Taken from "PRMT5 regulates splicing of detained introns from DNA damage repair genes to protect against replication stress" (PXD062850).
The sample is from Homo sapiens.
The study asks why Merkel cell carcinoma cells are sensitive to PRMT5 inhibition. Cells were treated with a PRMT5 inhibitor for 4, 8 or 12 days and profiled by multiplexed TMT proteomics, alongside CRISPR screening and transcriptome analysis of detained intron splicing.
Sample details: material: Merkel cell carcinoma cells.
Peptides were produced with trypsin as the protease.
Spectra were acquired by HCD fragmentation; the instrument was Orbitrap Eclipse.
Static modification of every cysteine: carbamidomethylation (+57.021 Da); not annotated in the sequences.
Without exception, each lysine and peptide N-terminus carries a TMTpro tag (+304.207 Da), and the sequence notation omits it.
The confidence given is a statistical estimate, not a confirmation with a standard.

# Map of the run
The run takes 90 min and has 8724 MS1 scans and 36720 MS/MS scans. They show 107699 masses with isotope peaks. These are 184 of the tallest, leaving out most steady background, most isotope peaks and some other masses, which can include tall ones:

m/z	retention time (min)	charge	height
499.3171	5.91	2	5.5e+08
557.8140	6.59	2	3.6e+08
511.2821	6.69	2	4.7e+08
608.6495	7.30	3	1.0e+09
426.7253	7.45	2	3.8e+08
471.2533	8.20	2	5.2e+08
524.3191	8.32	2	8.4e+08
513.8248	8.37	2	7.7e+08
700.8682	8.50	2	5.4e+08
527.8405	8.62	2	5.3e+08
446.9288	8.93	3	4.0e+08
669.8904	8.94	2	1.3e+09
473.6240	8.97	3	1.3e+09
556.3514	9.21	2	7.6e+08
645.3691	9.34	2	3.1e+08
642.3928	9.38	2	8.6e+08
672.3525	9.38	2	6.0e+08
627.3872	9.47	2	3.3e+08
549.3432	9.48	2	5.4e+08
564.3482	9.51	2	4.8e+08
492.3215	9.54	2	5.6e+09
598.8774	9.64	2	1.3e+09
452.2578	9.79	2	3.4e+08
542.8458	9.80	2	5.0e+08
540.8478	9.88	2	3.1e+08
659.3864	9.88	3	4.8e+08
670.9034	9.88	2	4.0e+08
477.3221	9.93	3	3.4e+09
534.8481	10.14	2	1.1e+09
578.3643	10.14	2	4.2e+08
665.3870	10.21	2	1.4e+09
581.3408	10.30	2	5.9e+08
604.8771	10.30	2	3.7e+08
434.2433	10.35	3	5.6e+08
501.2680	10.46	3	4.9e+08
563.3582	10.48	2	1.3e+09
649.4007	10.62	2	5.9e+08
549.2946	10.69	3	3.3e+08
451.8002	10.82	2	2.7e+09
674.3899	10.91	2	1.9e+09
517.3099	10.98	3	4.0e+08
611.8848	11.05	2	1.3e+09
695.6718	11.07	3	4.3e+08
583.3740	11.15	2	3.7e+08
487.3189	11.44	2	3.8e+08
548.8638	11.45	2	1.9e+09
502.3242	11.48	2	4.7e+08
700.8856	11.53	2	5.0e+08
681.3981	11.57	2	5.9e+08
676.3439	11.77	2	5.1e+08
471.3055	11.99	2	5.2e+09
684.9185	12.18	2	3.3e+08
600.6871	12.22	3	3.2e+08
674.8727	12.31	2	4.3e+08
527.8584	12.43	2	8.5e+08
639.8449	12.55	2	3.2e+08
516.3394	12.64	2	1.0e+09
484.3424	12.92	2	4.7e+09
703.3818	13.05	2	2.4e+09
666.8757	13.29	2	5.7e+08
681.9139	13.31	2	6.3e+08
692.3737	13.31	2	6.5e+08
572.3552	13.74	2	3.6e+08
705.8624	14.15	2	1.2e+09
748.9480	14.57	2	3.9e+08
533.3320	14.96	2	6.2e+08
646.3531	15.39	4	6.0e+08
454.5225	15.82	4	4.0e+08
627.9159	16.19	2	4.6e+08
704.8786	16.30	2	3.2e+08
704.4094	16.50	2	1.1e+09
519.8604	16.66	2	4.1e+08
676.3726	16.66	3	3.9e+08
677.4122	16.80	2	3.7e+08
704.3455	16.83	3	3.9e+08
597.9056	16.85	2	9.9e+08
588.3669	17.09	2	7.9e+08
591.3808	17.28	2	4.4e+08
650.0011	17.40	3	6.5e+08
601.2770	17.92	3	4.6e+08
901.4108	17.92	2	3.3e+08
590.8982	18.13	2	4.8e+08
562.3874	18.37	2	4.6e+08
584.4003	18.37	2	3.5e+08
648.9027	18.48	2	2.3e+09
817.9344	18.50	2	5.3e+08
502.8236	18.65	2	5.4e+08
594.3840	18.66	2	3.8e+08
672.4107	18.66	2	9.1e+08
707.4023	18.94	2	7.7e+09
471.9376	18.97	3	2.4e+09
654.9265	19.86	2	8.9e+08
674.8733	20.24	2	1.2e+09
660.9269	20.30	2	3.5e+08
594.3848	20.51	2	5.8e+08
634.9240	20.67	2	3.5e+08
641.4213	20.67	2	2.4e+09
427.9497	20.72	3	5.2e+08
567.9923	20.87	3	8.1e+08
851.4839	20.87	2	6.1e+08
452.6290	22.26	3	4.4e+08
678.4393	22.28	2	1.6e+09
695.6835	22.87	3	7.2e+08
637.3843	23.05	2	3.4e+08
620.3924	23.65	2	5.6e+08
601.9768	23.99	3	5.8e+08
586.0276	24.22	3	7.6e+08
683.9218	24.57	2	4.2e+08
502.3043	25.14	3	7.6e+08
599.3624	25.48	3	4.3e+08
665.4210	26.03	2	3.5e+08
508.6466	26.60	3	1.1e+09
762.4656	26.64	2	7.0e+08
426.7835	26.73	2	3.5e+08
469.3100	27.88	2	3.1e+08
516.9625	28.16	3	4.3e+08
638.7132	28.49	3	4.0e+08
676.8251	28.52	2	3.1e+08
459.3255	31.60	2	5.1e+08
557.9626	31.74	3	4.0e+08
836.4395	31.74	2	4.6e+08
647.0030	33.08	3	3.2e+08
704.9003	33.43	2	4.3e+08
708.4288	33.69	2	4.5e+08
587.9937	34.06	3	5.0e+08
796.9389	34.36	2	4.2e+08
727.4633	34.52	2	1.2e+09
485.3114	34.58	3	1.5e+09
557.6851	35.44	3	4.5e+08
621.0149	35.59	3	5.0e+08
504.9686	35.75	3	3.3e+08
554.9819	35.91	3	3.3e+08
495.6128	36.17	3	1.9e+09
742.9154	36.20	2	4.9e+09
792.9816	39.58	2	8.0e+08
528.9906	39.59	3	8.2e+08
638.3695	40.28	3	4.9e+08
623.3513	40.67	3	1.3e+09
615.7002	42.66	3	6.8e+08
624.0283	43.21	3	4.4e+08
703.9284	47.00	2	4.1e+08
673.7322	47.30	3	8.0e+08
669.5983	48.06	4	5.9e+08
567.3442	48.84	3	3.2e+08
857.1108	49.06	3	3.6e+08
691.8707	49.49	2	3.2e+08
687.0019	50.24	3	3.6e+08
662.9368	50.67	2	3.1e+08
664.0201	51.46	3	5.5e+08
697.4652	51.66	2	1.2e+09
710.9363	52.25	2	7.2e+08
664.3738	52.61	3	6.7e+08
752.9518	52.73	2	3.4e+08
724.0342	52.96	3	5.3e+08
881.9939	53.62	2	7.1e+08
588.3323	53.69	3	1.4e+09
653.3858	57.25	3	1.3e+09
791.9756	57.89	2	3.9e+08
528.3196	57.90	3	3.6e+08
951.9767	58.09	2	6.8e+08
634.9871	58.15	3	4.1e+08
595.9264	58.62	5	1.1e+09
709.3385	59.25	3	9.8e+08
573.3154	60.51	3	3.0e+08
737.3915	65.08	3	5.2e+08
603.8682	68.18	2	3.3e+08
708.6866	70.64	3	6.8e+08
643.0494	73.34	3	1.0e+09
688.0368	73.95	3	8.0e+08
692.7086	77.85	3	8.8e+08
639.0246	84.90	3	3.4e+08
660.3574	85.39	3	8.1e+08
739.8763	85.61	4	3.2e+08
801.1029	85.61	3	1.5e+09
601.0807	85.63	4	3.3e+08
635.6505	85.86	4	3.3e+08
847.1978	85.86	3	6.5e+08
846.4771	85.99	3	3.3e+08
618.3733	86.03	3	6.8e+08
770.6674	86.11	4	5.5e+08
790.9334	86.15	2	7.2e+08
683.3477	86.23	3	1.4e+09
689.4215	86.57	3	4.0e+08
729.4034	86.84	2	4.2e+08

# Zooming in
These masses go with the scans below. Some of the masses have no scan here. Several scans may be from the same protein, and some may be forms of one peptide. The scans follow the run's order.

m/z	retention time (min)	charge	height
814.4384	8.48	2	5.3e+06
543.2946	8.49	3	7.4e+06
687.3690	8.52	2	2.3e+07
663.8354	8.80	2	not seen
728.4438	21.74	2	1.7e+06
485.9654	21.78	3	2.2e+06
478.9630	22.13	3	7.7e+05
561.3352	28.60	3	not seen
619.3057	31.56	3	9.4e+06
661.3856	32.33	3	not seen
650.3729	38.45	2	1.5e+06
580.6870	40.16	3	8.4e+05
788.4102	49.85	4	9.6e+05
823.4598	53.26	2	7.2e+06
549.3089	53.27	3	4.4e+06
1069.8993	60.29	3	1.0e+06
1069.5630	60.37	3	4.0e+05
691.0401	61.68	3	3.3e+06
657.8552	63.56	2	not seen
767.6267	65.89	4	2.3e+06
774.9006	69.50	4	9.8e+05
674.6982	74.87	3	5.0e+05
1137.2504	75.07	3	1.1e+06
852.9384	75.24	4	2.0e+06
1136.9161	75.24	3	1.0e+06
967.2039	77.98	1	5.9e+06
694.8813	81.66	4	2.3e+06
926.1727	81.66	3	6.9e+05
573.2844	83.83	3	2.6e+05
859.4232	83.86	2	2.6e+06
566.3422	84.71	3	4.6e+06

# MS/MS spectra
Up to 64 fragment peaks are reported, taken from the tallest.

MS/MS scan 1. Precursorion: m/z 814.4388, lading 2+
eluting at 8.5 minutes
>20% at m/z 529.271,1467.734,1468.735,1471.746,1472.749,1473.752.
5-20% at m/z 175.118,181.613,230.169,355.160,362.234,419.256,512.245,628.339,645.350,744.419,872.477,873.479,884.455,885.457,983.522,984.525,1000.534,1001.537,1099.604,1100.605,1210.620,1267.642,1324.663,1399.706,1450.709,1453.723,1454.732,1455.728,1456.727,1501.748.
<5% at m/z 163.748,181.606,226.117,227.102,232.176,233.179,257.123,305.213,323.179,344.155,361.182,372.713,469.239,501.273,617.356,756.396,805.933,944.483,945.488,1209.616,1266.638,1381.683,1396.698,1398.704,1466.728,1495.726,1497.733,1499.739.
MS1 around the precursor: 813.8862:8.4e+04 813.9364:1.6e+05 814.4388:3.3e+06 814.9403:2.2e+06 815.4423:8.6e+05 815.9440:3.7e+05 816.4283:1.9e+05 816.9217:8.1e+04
Sequence: GGPEVQQVPAGER (prob. 99%)
Annotation: [(175.12, "y1 +R"), (361.18, "y3 +GE"), (529.27, "y5 +PA"), (628.34, "y6 +V"), (756.40, "y7 +Q"), (884.46, "y8 +Q"), (983.52, "y9 +V"), (1209.62, "y11 +PE"), (1266.64, "y12 +G"), (362.23, "b1 +G"), (419.26, "b2 +G"), (645.35, "b4 +PE"), (744.42, "b5 +V"), (872.48, "b6 +Q"), (1000.53, "b7 +Q"), (1099.60, "b8 +V"), (344.16, "y3-NH3"), (512.25, "y5-NH3"), (617.36, "a4"), (226.12, "int PAG"), (355.16, "int PAGE"), (305.21, "cleaved tag"), (873.48, "b6 13C"), (885.46, "y8 13C"), (1001.54, "b7 13C")]

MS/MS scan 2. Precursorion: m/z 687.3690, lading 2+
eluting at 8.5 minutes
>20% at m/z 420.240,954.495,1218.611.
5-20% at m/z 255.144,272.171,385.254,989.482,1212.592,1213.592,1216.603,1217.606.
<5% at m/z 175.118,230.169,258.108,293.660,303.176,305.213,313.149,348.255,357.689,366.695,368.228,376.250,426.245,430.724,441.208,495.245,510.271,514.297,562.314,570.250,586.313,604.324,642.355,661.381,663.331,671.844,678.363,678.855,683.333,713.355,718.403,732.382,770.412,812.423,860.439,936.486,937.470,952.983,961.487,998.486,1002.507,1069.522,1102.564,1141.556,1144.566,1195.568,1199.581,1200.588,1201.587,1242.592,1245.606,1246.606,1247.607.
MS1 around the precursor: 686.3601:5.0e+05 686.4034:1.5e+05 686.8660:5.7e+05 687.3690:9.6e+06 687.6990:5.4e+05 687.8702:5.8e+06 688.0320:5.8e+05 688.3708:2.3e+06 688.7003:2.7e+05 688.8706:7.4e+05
Sequence: DPSQQELPR (prob. 99%)
Annotation: [(175.12, "y1 +R"), (272.17, "y2 +P"), (385.25, "y3 +L"), (514.30, "y4 +E"), (642.36, "y5 +Q"), (770.41, "y6 +Q"), (954.50, "y8 +PS"), (420.24, "b1 +D"), (604.32, "b3 +PS"), (732.38, "b4 +Q"), (860.44, "b5 +Q"), (989.48, "b6 +E"), (1102.56, "b7 +L"), (255.14, "y2-NH3"), (368.23, "y3-NH3"), (936.49, "y8-H2O"), (937.47, "y8-NH3"), (586.31, "b3-H2O"), (961.49, "a6"), (678.36, "prec-H2O^2"), (678.86, "prec-NH3^2"), (258.11, "int QE"), (313.15, "int PSQ"), (441.21, "int PSQQ"), (570.25, "int PSQQE"), (683.33, "int PSQQEL"), (305.21, "cleaved tag")]

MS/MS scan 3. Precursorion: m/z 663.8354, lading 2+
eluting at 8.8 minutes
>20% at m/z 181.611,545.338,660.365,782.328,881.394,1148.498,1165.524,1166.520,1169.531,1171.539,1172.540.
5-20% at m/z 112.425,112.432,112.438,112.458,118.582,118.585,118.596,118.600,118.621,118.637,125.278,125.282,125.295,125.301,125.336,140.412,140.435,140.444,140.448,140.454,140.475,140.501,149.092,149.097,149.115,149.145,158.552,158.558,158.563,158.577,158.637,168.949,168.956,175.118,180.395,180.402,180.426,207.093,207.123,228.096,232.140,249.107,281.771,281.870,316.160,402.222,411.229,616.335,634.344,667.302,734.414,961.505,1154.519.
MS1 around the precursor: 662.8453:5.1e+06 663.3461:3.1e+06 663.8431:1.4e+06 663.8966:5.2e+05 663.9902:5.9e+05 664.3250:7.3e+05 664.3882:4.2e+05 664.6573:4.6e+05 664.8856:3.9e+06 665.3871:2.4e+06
Sequence: SCDDVITGR (prob. 98%)
Annotation: [(175.12, "y1 +R"), (232.14, "y2 +G"), (545.34, "y5 +VIT"), (660.37, "y6 +D"), (667.30, "b3 +SCD"), (782.33, "b4 +D"), (881.39, "b5 +V"), (316.16, "y3-NH3")]

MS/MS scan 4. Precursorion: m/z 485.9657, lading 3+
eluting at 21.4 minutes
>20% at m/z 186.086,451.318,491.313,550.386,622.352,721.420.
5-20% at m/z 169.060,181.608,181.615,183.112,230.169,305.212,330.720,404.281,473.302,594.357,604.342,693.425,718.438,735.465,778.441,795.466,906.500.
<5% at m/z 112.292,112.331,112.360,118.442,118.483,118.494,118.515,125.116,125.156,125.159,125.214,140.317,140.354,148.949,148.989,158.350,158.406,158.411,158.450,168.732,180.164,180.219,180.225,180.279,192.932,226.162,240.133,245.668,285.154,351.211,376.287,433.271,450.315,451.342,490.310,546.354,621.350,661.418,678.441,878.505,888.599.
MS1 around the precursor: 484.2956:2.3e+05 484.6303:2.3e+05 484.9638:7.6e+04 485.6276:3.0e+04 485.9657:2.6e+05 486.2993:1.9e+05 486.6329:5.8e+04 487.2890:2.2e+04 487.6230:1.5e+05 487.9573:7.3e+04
Sequence: VSMVGQVK (prob. 99%)
Annotation: [(451.32, "y1 +K"), (226.16, "y1^2"), (550.39, "y2 +V"), (678.44, "y3 +Q"), (735.47, "y4 +G"), (404.28, "b1 +V"), (491.31, "b2 +S"), (622.35, "b3 +M"), (721.42, "b4 +V"), (778.44, "b5 +G"), (906.50, "b6 +Q"), (661.42, "y3-NH3"), (718.44, "y4-NH3"), (473.30, "b2-H2O"), (604.34, "b3-H2O"), (376.29, "a1"), (594.36, "a3"), (693.43, "a4"), (878.51, "a6"), (186.09, "int GQ"), (285.15, "int VGQ"), (305.21, "cleaved tag")]

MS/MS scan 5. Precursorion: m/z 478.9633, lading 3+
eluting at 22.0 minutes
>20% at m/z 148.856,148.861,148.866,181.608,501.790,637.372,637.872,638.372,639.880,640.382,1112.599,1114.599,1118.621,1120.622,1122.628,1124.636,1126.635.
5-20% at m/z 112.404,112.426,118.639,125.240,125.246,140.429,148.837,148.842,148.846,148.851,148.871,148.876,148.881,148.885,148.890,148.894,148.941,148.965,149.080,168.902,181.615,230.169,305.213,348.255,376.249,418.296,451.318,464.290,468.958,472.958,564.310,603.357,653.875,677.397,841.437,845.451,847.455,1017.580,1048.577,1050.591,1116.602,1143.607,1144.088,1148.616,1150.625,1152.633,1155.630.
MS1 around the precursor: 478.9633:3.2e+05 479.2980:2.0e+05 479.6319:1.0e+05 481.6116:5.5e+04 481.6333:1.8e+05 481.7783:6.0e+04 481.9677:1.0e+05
Sequence: not identified

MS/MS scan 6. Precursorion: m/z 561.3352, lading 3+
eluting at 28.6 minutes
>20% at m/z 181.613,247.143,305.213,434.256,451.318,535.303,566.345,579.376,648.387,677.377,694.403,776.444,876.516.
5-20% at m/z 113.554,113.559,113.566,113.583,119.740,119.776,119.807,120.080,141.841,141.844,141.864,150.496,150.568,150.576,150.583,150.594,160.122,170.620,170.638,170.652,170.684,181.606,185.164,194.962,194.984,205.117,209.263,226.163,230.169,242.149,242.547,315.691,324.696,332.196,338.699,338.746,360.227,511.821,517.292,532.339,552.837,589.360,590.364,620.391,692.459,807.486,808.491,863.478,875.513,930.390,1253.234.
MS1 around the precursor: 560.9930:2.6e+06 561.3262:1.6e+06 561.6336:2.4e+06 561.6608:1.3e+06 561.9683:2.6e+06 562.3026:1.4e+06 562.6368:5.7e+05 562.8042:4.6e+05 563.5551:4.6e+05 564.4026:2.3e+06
Sequence: ETIQVLQDK (prob. 99%)
Annotation: [(451.32, "y1 +K"), (226.16, "y1^2"), (566.35, "y2 +D"), (694.40, "y3 +Q"), (807.49, "y4 +L"), (434.26, "b1 +E"), (535.30, "b2 +T"), (648.39, "b3 +I"), (776.44, "b4 +Q"), (875.51, "b5 +V"), (677.38, "y3-NH3"), (338.70, "y3-H2O^2"), (517.29, "b2-H2O"), (620.39, "a3"), (242.15, "int IQ"), (305.21, "cleaved tag")]

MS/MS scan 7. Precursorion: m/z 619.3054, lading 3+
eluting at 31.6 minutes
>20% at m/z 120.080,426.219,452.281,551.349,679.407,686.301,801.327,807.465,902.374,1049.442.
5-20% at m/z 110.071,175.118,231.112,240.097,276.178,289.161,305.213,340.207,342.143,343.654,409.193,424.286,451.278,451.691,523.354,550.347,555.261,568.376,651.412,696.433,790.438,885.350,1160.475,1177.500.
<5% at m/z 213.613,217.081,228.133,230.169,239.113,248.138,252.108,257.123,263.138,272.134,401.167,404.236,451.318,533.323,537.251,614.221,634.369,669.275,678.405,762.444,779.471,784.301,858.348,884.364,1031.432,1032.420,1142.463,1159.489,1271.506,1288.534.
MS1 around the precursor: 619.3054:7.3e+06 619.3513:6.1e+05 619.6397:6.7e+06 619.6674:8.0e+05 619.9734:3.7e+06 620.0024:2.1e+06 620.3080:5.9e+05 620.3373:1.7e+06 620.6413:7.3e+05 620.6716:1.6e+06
Sequence: FVQQFTDMEHNR (prob. 99%)
Annotation: [(175.12, "y1 +R"), (289.16, "y2 +N"), (426.22, "y3 +H"), (213.61, "y3^2"), (555.26, "y4 +E"), (686.30, "y5 +M"), (343.65, "y5^2"), (801.33, "y6 +D"), (401.17, "y6^2"), (902.37, "y7 +T"), (451.69, "y7^2"), (1049.44, "y8 +F"), (1177.50, "y9 +Q"), (452.28, "b1 +F"), (551.35, "b2 +V"), (679.41, "b3 +Q"), (807.47, "b4 +Q"), (272.13, "y2-NH3"), (409.19, "y3-NH3"), (537.25, "y4-H2O"), (669.28, "y5-NH3"), (784.30, "y6-NH3"), (884.36, "y7-H2O"), (885.35, "y7-NH3"), (1031.43, "y8-H2O"), (1032.42, "y8-NH3"), (1159.49, "y9-H2O"), (1160.48, "y9-NH3"), (1288.53, "y10-NH3"), (790.44, "b4-NH3"), (424.29, "a1"), (523.35, "a2"), (651.41, "a3"), (779.47, "a4"), (217.08, "int TD"), (228.13, "int VQ"), (252.11, "int HN"), (257.12, "int QQ"), (110.07, "H immonium"), (120.08, "F immonium"), (305.21, "cleaved tag")]

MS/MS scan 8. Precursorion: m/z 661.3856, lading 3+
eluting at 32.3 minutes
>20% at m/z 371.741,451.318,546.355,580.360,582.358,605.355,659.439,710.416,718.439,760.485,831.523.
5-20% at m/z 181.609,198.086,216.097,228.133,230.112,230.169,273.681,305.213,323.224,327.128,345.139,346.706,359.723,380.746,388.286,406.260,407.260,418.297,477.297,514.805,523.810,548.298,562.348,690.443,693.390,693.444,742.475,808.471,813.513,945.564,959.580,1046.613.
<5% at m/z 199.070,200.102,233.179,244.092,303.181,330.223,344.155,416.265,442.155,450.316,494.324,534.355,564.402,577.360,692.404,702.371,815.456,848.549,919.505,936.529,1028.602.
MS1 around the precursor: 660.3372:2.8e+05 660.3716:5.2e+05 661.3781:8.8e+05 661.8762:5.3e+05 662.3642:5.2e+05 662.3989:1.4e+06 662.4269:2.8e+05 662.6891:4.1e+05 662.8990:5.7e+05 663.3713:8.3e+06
Sequence: TAQIINTQDLEK (prob. 99%)
Annotation: [(451.32, "y1 +K"), (580.36, "y2 +E"), (693.44, "y3 +L"), (808.47, "y4 +D"), (936.53, "y5 +Q"), (406.26, "b1 +T"), (477.30, "b2 +A"), (605.36, "b3 +Q"), (718.44, "b4 +I"), (831.52, "b5 +I"), (945.56, "b6 +N"), (1046.61, "b7 +T"), (562.35, "y2-H2O"), (919.51, "y5-NH3"), (813.51, "b5-H2O"), (1028.60, "b7-H2O"), (577.36, "a3"), (690.44, "a4"), (198.09, "int NT-H2O"), (200.10, "int AQ"), (216.10, "int NT"), (228.13, "int IN"), (230.11, "int TQ"), (244.09, "int QD"), (327.13, "int TQD-H2O"), (344.16, "int NTQ"), (345.14, "int TQD"), (305.21, "cleaved tag")]

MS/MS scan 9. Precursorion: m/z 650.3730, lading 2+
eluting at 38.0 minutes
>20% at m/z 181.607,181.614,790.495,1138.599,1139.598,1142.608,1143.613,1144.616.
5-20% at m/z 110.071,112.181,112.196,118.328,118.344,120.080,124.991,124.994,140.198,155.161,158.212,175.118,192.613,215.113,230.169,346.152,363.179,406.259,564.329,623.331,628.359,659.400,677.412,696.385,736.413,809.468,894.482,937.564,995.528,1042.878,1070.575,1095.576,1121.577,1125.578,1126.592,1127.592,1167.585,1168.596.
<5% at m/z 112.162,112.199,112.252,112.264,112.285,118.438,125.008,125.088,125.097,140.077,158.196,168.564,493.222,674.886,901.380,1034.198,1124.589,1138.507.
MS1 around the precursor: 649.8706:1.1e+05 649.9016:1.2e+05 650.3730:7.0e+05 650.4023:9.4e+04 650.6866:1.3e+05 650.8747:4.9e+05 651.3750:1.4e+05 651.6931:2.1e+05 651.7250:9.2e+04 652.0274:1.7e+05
Sequence: TGTILFMGR (prob. 99%)
Annotation: [(175.12, "y1 +R"), (363.18, "y3 +MG"), (623.33, "y5 +LF"), (736.41, "y6 +I"), (894.48, "y8 +GT"), (406.26, "b1 +T"), (564.33, "b3 +GT"), (677.41, "b4 +I"), (790.50, "b5 +L"), (937.56, "b6 +F"), (215.11, "y2-NH3"), (346.15, "y3-NH3"), (493.22, "y4-NH3"), (659.40, "b4-H2O"), (120.08, "F immonium")]

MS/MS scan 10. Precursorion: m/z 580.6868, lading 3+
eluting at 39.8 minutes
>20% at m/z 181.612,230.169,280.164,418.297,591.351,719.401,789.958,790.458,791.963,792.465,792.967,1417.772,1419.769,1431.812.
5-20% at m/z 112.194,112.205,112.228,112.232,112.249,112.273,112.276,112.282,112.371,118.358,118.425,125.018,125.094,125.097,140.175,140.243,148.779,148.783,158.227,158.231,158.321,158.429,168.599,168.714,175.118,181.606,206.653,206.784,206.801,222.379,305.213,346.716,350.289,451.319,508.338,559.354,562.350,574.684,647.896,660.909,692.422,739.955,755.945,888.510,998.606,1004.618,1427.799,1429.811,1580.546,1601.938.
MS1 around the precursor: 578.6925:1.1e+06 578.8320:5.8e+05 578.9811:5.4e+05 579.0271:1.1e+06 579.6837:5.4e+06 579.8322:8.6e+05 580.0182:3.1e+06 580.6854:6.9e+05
Sequence: DKLSELLASR (prob. 90%)
Annotation: [(175.12, "y1 +R"), (559.35, "y5"), (888.51, "y8 +LSE"), (660.91, "y9^2 +K"), (591.35, "b5^2"), (647.90, "b6^2 +L"), (739.96, "b8^2 +LA"), (574.68, "prec-H2O^3"), (305.21, "cleaved tag")]

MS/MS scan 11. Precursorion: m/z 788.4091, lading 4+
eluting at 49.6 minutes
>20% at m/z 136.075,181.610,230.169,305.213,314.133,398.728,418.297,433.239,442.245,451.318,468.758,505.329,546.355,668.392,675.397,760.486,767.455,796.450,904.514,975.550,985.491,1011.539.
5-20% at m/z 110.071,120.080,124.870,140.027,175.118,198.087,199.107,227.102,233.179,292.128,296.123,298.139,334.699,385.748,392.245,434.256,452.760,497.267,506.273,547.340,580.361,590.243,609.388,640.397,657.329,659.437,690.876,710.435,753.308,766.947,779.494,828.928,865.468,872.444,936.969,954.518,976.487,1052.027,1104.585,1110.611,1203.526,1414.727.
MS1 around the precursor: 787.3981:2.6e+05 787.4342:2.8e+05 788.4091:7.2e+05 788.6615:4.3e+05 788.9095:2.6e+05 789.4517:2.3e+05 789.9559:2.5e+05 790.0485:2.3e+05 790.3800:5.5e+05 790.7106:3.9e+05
Sequence: SLYQSAGVAPESFEYIEAHGTGTK (prob. 99%)
Annotation: [(451.32, "y1 +K"), (609.39, "y3 +GT"), (710.44, "y4 +T"), (767.46, "y5 +G"), (904.51, "y6 +H"), (452.76, "y6^2"), (975.55, "y7 +A"), (1104.59, "y8 +E"), (690.88, "y10^2 +YI"), (828.93, "y12^2 +FE"), (872.44, "y13^2 +S"), (936.97, "y14^2 +E"), (985.49, "y15^2 +P"), (657.33, "y15^3"), (392.25, "b1 +S"), (505.33, "b2 +L"), (668.39, "b3 +Y"), (796.45, "b4 +Q"), (954.52, "b6 +SA"), (1011.54, "b7 +G"), (1110.61, "b8 +V"), (976.49, "y15-H2O^2"), (865.47, "b5-H2O"), (640.40, "a3"), (199.11, "int PE-CO"), (227.10, "int PE"), (292.13, "int YQ"), (296.12, "int PES-H2O"), (298.14, "int APE"), (314.13, "int PES"), (590.24, "int PESFE"), (753.31, "int PESFEY"), (110.07, "H immonium"), (120.08, "F immonium"), (136.08, "Y immonium"), (305.21, "cleaved tag")]

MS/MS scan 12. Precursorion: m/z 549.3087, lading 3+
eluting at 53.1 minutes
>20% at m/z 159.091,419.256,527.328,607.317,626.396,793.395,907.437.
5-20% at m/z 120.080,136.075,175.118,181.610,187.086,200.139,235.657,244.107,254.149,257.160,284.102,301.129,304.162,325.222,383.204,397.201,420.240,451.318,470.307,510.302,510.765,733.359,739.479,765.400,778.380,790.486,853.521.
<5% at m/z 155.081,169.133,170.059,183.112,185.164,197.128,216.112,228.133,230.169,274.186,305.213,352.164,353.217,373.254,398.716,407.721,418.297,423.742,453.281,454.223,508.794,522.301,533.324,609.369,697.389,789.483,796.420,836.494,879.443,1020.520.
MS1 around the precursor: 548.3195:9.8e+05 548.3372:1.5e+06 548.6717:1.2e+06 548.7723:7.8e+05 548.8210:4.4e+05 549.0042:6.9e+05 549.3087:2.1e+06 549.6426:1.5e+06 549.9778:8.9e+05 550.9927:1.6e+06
Sequence: NMGWNLVGPVVR (prob. 99%)
Annotation: [(175.12, "y1 +R"), (274.19, "y2 +V"), (373.25, "y3 +V"), (470.31, "y4 +P"), (235.66, "y4^2"), (527.33, "y5 +G"), (626.40, "y6 +V"), (739.48, "y7 +L"), (853.52, "y8 +N"), (419.26, "b1 +N"), (607.32, "b3 +MG"), (793.40, "b4 +W"), (907.44, "b5 +N"), (1020.52, "b6 +L"), (257.16, "y2-NH3"), (453.28, "y4-NH3"), (510.30, "y5-NH3"), (609.37, "y6-NH3"), (836.49, "y8-NH3"), (522.30, "a2"), (765.40, "a4"), (879.44, "a5"), (155.08, "int GP"), (169.13, "int PV-CO"), (197.13, "int PV"), (200.14, "int NL-CO"), (216.11, "int GW-CO"), (228.13, "int NL"), (244.11, "int GW"), (254.15, "int VGP"), (301.13, "int WN"), (353.22, "int VGPV"), (159.09, "W immonium"), (305.21, "cleaved tag")]

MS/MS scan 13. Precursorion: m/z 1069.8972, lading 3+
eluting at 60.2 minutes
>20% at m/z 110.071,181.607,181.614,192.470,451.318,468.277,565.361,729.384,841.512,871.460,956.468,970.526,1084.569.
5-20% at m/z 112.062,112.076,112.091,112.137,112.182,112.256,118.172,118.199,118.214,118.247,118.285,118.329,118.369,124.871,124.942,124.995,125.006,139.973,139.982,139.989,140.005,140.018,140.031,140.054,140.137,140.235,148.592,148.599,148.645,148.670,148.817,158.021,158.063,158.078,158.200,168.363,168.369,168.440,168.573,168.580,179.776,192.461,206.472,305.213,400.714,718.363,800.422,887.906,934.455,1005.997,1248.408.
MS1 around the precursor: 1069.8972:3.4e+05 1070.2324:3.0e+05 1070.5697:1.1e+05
Sequence: YFNAAVNHVDFSQNVAVANYINK selected as M+1 (prob. 85%); or YFNAAVNHVDFSQNVAVAN[Deamidated]YINK (prob. 10%)
Annotation (top candidate): [(451.32, "y1 +K"), (565.36, "y2 +N"), (841.51, "y4 +YI"), (468.28, "b1 +Y"), (729.38, "b3 +FN"), (800.42, "b4 +A"), (871.46, "b5 +A"), (970.53, "b6 +V"), (1084.57, "b7 +N"), (718.36, "b10^2 +HVD"), (956.47, "b14^2"), (1006.00, "b15^2 +V"), (110.07, "H immonium"), (305.21, "cleaved tag")]

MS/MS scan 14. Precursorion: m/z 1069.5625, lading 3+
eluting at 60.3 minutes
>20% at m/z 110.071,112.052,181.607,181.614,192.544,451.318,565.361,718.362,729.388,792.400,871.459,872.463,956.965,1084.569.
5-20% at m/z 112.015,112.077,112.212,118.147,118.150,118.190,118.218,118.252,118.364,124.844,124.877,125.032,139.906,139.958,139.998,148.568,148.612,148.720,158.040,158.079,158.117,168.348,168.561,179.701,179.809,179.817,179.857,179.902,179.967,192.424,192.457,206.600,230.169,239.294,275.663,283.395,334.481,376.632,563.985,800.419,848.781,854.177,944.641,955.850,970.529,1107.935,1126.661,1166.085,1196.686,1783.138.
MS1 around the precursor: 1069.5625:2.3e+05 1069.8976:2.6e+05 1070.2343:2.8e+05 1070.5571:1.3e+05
Sequence: YFNAAVNHVDFSQNVAVANYINK (prob. 90%)
Annotation: [(451.32, "y1 +K"), (565.36, "y2 +N"), (1196.69, "y8"), (729.39, "b3 +YFN"), (800.42, "b4 +A"), (871.46, "b5 +A"), (970.53, "b6 +V"), (1084.57, "b7 +N"), (718.36, "b10^2 +HVD"), (110.07, "H immonium"), (872.46, "b5 13C")]

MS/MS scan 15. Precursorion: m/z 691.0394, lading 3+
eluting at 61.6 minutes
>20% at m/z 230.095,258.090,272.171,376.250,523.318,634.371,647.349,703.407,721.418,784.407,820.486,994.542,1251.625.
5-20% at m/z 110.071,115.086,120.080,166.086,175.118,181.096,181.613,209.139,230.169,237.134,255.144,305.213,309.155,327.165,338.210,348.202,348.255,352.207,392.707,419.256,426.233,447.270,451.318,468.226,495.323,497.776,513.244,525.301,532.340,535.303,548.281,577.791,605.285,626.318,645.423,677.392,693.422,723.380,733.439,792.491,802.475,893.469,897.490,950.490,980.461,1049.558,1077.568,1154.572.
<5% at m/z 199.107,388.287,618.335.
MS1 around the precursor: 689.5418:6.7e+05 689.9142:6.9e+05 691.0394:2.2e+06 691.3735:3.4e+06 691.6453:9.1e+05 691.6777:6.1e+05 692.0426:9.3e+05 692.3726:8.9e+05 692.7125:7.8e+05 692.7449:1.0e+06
Sequence: AFPTVPCPLHVFEPR (prob. 99%)
Annotation: [(175.12, "y1 +R"), (272.17, "y2 +P"), (548.28, "y4 +FE"), (647.35, "y5 +V"), (784.41, "y6 +H"), (392.71, "y6^2"), (897.49, "y7 +L"), (994.54, "y8 +P"), (497.78, "y8^2"), (1154.57, "y9 +C"), (577.79, "y9^2"), (1251.63, "y10 +P"), (626.32, "y10^2"), (376.25, "b1 +A"), (523.32, "b2 +F"), (721.42, "b4 +PT"), (820.49, "b5 +V"), (1077.57, "b7 +PC"), (255.14, "y2-NH3"), (703.41, "b4-H2O"), (802.48, "b5-H2O"), (348.26, "a1"), (495.32, "a2"), (693.42, "a4"), (792.49, "a5"), (181.10, "int PT-H2O"), (199.11, "int PT"), (209.14, "int HV-CO"), (230.10, "int PC-CO"), (237.13, "int HV"), (258.09, "int PC"), (348.20, "int PLH"), (447.27, "int PLHV"), (468.23, "int PCPL"), (513.24, "int HVFE"), (605.29, "int PCPLH"), (723.38, "int PLHVFE"), (110.07, "H immonium"), (120.08, "F immonium"), (305.21, "cleaved tag")]

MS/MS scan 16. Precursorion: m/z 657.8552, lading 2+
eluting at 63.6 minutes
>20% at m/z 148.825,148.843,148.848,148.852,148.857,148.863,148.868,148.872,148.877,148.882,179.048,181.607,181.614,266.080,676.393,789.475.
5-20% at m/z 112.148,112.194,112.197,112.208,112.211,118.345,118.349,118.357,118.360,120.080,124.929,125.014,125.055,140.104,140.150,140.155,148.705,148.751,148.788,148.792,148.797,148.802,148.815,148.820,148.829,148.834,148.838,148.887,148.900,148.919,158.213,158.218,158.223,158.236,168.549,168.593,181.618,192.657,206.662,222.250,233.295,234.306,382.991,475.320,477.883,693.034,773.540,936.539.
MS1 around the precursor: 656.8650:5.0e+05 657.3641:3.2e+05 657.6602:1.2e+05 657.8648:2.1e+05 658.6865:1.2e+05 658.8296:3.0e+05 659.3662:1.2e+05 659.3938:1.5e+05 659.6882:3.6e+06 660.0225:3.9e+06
Sequence: GLSNLFLSC (prob. 70%); or another sequence or form (prob. 30%)
Annotation: [(179.05, "y1 +C"), (266.08, "y2 +S"), (475.32, "b2 +GL"), (676.39, "b4 +SN"), (789.48, "b5 +L"), (936.54, "b6 +F"), (120.08, "F immonium")]

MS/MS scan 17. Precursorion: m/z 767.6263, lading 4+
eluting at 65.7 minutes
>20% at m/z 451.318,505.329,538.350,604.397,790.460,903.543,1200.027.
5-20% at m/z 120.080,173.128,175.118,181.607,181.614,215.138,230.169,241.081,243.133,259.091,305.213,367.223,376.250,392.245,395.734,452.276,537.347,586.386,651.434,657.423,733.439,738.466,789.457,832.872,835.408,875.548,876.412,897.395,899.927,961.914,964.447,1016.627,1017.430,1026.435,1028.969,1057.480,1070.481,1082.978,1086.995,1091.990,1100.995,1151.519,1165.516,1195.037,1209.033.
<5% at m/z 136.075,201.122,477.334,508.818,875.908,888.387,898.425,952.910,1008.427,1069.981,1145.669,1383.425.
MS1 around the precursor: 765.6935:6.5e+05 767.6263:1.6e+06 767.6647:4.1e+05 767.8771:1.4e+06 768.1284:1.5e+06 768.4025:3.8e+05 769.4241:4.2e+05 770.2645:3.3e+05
Sequence: SIVEGIIEEEEEDEEGSESISK with a sodium ion in place of a proton (+21.982 Da); the site is not settled (prob. 90%)
Annotation: [(451.32, "y1 +K"), (538.35, "y2 +S"), (651.43, "y3 +I"), (738.47, "y4 +S"), (897.40, "y13^2"), (961.91, "y14^2 +E"), (1026.44, "y15^2 +E"), (1082.98, "y16^2 +I"), (392.25, "b1 +S"), (505.33, "b2 +I"), (604.40, "b3 +V"), (733.44, "b4 +E"), (790.46, "b5 +G"), (903.54, "b6 +I"), (1016.63, "b7 +I"), (1145.67, "b8 +E"), (888.39, "y13-H2O^2"), (952.91, "y14-H2O^2"), (1017.43, "y15-H2O^2"), (586.39, "b3-H2O"), (477.33, "a2"), (875.55, "a6"), (173.13, "int SI-CO"), (201.12, "int SI"), (215.14, "int IE-CO"), (241.08, "int EE-H2O"), (243.13, "int IE"), (259.09, "int EE"), (305.21, "cleaved tag")]

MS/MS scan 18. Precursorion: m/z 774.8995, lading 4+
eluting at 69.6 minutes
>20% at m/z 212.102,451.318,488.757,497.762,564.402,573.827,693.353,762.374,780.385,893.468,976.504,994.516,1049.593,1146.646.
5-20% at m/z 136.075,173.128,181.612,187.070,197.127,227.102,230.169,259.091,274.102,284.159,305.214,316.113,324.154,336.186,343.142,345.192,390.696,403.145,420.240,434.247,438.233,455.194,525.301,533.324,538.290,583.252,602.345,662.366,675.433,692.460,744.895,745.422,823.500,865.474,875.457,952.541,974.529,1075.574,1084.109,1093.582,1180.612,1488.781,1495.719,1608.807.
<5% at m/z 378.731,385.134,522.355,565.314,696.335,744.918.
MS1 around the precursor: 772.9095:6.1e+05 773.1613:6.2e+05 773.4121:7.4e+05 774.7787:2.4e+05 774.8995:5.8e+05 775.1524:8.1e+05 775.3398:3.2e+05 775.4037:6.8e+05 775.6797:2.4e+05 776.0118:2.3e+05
Sequence: DLCSITVSGEEIPNMPPEMQLK (prob. 99%)
Annotation: [(451.32, "y1 +K"), (564.40, "y2 +L"), (692.46, "y3 +Q"), (823.50, "y4 +M"), (952.54, "y5 +E"), (1049.59, "y6 +P"), (525.30, "y6^2"), (1146.65, "y7 +P"), (573.83, "y7^2"), (1488.78, "y10 +PNM"), (744.90, "y10^2"), (420.24, "b1 +D"), (533.32, "b2 +L"), (693.35, "b3 +C"), (780.39, "b4 +S"), (893.47, "b5 +I"), (994.52, "b6 +T"), (1093.58, "b7 +V"), (1180.61, "b8 +S"), (1495.72, "b11 +GEE"), (1608.81, "b12 +I"), (675.43, "y3-NH3"), (565.31, "y7-NH3^2"), (762.37, "b4-H2O"), (875.46, "b5-H2O"), (976.50, "b6-H2O"), (1075.57, "b7-H2O"), (865.47, "a5"), (187.07, "int GE"), (212.10, "int PN"), (227.10, "int PE"), (259.09, "int EE"), (274.10, "int SGE"), (316.11, "int GEE"), (324.15, "int PPE"), (343.14, "int PNM"), (403.15, "int SGEE"), (455.19, "int MPPE"), (583.25, "int PPEMQ"), (696.34, "int PPEMQL"), (305.21, "cleaved tag")]

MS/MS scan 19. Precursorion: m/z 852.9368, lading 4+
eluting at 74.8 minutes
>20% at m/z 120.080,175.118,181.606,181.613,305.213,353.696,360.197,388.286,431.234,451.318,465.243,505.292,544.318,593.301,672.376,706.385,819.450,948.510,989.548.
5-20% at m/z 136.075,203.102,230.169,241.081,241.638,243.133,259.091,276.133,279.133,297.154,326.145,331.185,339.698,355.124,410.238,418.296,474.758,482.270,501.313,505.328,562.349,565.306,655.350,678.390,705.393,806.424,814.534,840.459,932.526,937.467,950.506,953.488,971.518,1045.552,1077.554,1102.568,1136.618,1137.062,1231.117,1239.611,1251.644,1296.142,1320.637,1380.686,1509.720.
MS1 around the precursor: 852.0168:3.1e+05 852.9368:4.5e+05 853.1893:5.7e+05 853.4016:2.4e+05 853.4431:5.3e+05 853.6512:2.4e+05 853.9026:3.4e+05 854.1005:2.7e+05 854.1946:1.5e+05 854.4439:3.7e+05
Sequence: CQILEEQDFKEEDFGLFQLAGQR (prob. 99%)
Annotation: [(175.12, "y1 +R"), (360.20, "y3 +GQ"), (431.23, "y4 +A"), (544.32, "y5 +L"), (672.38, "y6 +Q"), (819.45, "y7 +F"), (932.53, "y8 +L"), (989.55, "y9 +G"), (1136.62, "y10 +F"), (1251.64, "y11 +D"), (1380.69, "y12 +E"), (1509.72, "y13 +E"), (971.52, "y14^2 +K"), (1102.57, "y16^2 +DF"), (1231.12, "y18^2 +EQ"), (465.24, "b1 +C"), (593.30, "b2 +Q"), (706.39, "b3 +I"), (948.51, "b5 +LE"), (1077.55, "b6 +E"), (1320.64, "b8 +QD"), (950.51, "b10^2 +FK"), (1137.06, "b13^2 +EED"), (655.35, "y6-NH3"), (565.31, "a2"), (678.39, "a3"), (241.08, "int EE-H2O"), (243.13, "int LE"), (259.09, "int EE"), (276.13, "int FQ"), (562.35, "int KE"), (806.42, "int KEED"), (120.08, "F immonium"), (305.21, "cleaved tag")]

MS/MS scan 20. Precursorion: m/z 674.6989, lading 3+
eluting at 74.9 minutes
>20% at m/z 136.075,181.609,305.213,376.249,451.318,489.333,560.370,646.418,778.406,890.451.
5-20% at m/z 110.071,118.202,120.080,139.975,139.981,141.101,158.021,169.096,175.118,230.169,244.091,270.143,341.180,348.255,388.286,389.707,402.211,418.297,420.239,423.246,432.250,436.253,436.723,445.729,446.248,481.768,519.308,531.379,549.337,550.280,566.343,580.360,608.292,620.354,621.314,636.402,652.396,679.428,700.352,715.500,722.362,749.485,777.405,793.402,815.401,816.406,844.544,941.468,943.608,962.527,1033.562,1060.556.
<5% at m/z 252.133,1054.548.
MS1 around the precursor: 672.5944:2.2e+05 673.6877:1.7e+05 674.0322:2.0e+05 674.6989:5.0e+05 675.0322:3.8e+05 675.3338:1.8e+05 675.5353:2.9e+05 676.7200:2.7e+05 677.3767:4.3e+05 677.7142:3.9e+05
Sequence: MLNDIAAVPATAMPFR (prob. 99%)
Annotation: [(175.12, "y1 +R"), (550.28, "y4 +MPF"), (621.31, "y5 +A"), (722.36, "y6 +T"), (793.40, "y7 +A"), (890.45, "y8 +P"), (445.73, "y8^2"), (1060.56, "y10 +AV"), (436.25, "b1 +M"), (549.34, "b2 +L"), (778.41, "b4 +ND"), (962.53, "b6 +IA"), (1033.56, "b7 +A"), (402.21, "y3-NH3"), (436.72, "y8-H2O^2"), (252.13, "int PAT-H2O"), (270.14, "int PAT"), (341.18, "int PATA"), (120.08, "F immonium"), (305.21, "cleaved tag")]

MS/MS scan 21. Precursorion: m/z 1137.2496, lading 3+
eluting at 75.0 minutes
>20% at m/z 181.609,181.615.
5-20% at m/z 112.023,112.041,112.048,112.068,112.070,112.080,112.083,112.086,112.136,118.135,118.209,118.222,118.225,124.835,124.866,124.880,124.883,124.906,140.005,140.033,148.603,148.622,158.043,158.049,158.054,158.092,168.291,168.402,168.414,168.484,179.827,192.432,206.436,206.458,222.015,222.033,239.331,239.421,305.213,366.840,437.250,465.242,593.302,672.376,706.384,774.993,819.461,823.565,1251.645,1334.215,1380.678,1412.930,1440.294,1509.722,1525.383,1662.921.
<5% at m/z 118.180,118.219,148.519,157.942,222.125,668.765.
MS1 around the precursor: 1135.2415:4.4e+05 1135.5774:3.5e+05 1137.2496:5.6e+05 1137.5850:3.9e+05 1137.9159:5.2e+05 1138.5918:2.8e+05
Sequence: CQILEEQDFKEEDFGLFQLAGQR selected as M+1 (prob. 90%)
Annotation: [(672.38, "y6"), (1251.65, "y11"), (1380.68, "y12 +E"), (1509.72, "y13 +E"), (465.24, "b1 +C"), (593.30, "b2 +Q"), (706.38, "b3 +I"), (819.46, "b4 +L"), (158.09, "y1-NH3"), (437.25, "a1"), (112.09, "R-NH3 immonium"), (305.21, "cleaved tag")]

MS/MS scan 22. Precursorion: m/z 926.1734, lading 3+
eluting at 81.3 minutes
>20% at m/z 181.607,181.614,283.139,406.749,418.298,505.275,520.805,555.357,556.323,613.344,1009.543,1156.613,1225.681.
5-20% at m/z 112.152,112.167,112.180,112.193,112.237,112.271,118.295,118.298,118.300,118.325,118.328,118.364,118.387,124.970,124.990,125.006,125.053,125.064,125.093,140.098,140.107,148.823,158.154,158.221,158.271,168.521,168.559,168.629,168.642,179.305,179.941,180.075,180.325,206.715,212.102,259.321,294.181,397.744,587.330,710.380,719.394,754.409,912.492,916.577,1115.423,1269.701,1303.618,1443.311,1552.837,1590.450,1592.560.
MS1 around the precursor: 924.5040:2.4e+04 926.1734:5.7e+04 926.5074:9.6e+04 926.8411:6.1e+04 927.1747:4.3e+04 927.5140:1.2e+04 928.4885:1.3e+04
Sequence: LHLSGIDANPNALFPPVEFPAPR (prob. 99%)
Annotation: [(587.33, "y5"), (912.49, "y8 +PVE"), (1009.54, "y9 +P"), (505.28, "y9^2"), (1156.61, "y10 +F"), (1269.70, "y11 +L"), (418.30, "b1 +L"), (555.36, "b2 +H"), (406.75, "b5^2 +LSG"), (520.81, "b7^2 +ID"), (556.32, "b8^2 +A"), (1225.68, "b9 +N"), (613.34, "b9^2"), (754.41, "b12^2 +PNA"), (397.74, "b5-H2O^2"), (710.38, "b11-NH3^2"), (283.14, "int ANP"), (294.18, "int PPV")]

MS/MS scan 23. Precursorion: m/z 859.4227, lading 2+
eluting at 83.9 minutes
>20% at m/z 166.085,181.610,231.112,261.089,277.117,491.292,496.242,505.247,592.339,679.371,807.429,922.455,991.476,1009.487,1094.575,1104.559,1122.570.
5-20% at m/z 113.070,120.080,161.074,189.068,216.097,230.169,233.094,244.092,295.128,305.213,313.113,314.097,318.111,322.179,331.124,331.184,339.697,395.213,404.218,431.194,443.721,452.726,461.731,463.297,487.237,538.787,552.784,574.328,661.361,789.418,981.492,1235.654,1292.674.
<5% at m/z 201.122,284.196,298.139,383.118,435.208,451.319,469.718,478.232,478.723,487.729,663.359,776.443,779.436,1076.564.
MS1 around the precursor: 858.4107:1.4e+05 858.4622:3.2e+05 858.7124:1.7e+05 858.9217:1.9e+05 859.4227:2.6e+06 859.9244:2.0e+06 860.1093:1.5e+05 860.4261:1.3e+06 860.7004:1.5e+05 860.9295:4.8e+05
Sequence: WTSQDSLLGMEF (prob. 99%)
Annotation: [(166.09, "y1 +F"), (295.13, "y2 +E"), (491.29, "b1 +W"), (592.34, "b2 +T"), (679.37, "b3 +S"), (807.43, "b4 +Q"), (922.46, "b5 +D"), (1009.49, "b6 +S"), (1122.57, "b7 +L"), (1235.65, "b8 +L"), (1292.67, "b9 +G"), (277.12, "y2-H2O"), (574.33, "b2-H2O"), (661.36, "b3-H2O"), (789.42, "b4-H2O"), (991.48, "b6-H2O"), (1104.56, "b7-H2O"), (463.30, "a1"), (779.44, "a4"), (981.49, "a6"), (1094.58, "a7"), (161.07, "int GM-CO"), (189.07, "int GM"), (201.12, "int SL"), (216.10, "int SQ"), (233.09, "int ME-CO"), (244.09, "int QD"), (261.09, "int ME"), (284.20, "int LLG"), (313.11, "int SQD-H2O"), (318.11, "int GME"), (331.12, "int SQD"), (431.19, "int LGME"), (120.08, "F immonium"), (305.21, "cleaved tag")]

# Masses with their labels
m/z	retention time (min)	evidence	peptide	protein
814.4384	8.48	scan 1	GGPEVQQVPAGER	FASN
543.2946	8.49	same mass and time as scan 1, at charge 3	GGPEVQQVPAGER	FASN
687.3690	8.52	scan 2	DPSQQELPR	FASN
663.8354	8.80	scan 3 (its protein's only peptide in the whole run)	SCDDVITGR	TLCD3A (rests on one peptide)
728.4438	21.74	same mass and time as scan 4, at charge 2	VSMVGQVK	PPME1
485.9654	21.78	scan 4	VSMVGQVK	PPME1
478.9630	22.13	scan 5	no label	-
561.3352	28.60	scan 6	ETIQVLQDK	CENPE
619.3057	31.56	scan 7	FVQQFTDMEHNR	FASN
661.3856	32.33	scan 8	TAQIINTQDLEK	CENPE
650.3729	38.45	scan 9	TGTILFMGR	SERPINI1
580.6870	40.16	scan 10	DKLSELLASR	LONRF2
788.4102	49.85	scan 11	SLYQSAGVAPESFEYIEAHGTGTK	FASN
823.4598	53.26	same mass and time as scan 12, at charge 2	NMGWNLVGPVVR	GLMN
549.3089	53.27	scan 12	NMGWNLVGPVVR	GLMN
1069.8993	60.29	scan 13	YFNAAVNHVDFSQNVAVANYINK selected as M+1	SERPINI1
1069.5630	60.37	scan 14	YFNAAVNHVDFSQNVAVANYINK	SERPINI1
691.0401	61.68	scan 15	AFPTVPCPLHVFEPR	LONRF2
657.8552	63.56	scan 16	GLSNLFLSC (uncertain)	PPME1, if the peptide is right
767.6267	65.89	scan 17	SIVEGIIEEEEEDEEGSESISK with a sodium ion in place of a proton (+21.982 Da) (unlocalised)	PPME1
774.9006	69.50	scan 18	DLCSITVSGEEIPNMPPEMQLK	GLMN
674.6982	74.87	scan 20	MLNDIAAVPATAMPFR	FASN
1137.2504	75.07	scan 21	CQILEEQDFKEEDFGLFQLAGQR selected as M+1	GLMN
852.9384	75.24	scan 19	CQILEEQDFKEEDFGLFQLAGQR	GLMN
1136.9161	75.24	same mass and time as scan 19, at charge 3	CQILEEQDFKEEDFGLFQLAGQR	GLMN
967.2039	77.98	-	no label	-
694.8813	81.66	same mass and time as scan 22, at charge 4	LHLSGIDANPNALFPPVEFPAPR	FASN
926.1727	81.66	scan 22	LHLSGIDANPNALFPPVEFPAPR	FASN
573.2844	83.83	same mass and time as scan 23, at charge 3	WTSQDSLLGMEF	FASN
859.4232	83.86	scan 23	WTSQDSLLGMEF	FASN
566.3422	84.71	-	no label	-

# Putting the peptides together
- Scans 1, 2, 7, 11, 20, 22 and 23: 7 peptides of Fatty acid synthase (FASN, P49327). These scans cover residues 275-298, 453-468, 478-490, 803-825, 1172-1180, 1592-1603 and 2371-2382 of its 2511 residues.
- Scans 4 and 17: 2 peptides of Protein phosphatase methylesterase 1 (PPME1, Q9Y570). These scans cover residues 229-236 and 249-270 of its 386 residues. Scan 16 may belong here too.
- Scans 6 and 8: 2 peptides of Centromere-associated protein E (CENPE, Q02224). These scans cover residues 1262-1273 and 2437-2445 of its 2701 residues.
- Scans 9, 13 and 14: 2 peptides of Neuroserpin (SERPINI1, Q99574). These scans cover residues 131-153 and 385-393 of its 410 residues.
- Scans 10 and 15: 2 peptides of LON peptidase N-terminal domain and RING finger protein 2 (LONRF2, Q1L5Z9). These scans cover residues 488-497 and 546-560 of its 754 residues.
- Scans 12, 18, 19 and 21: 3 peptides of Glomulin (GLMN, Q92990). These scans cover residues 13-35, 60-71 and 535-556 of its 594 residues.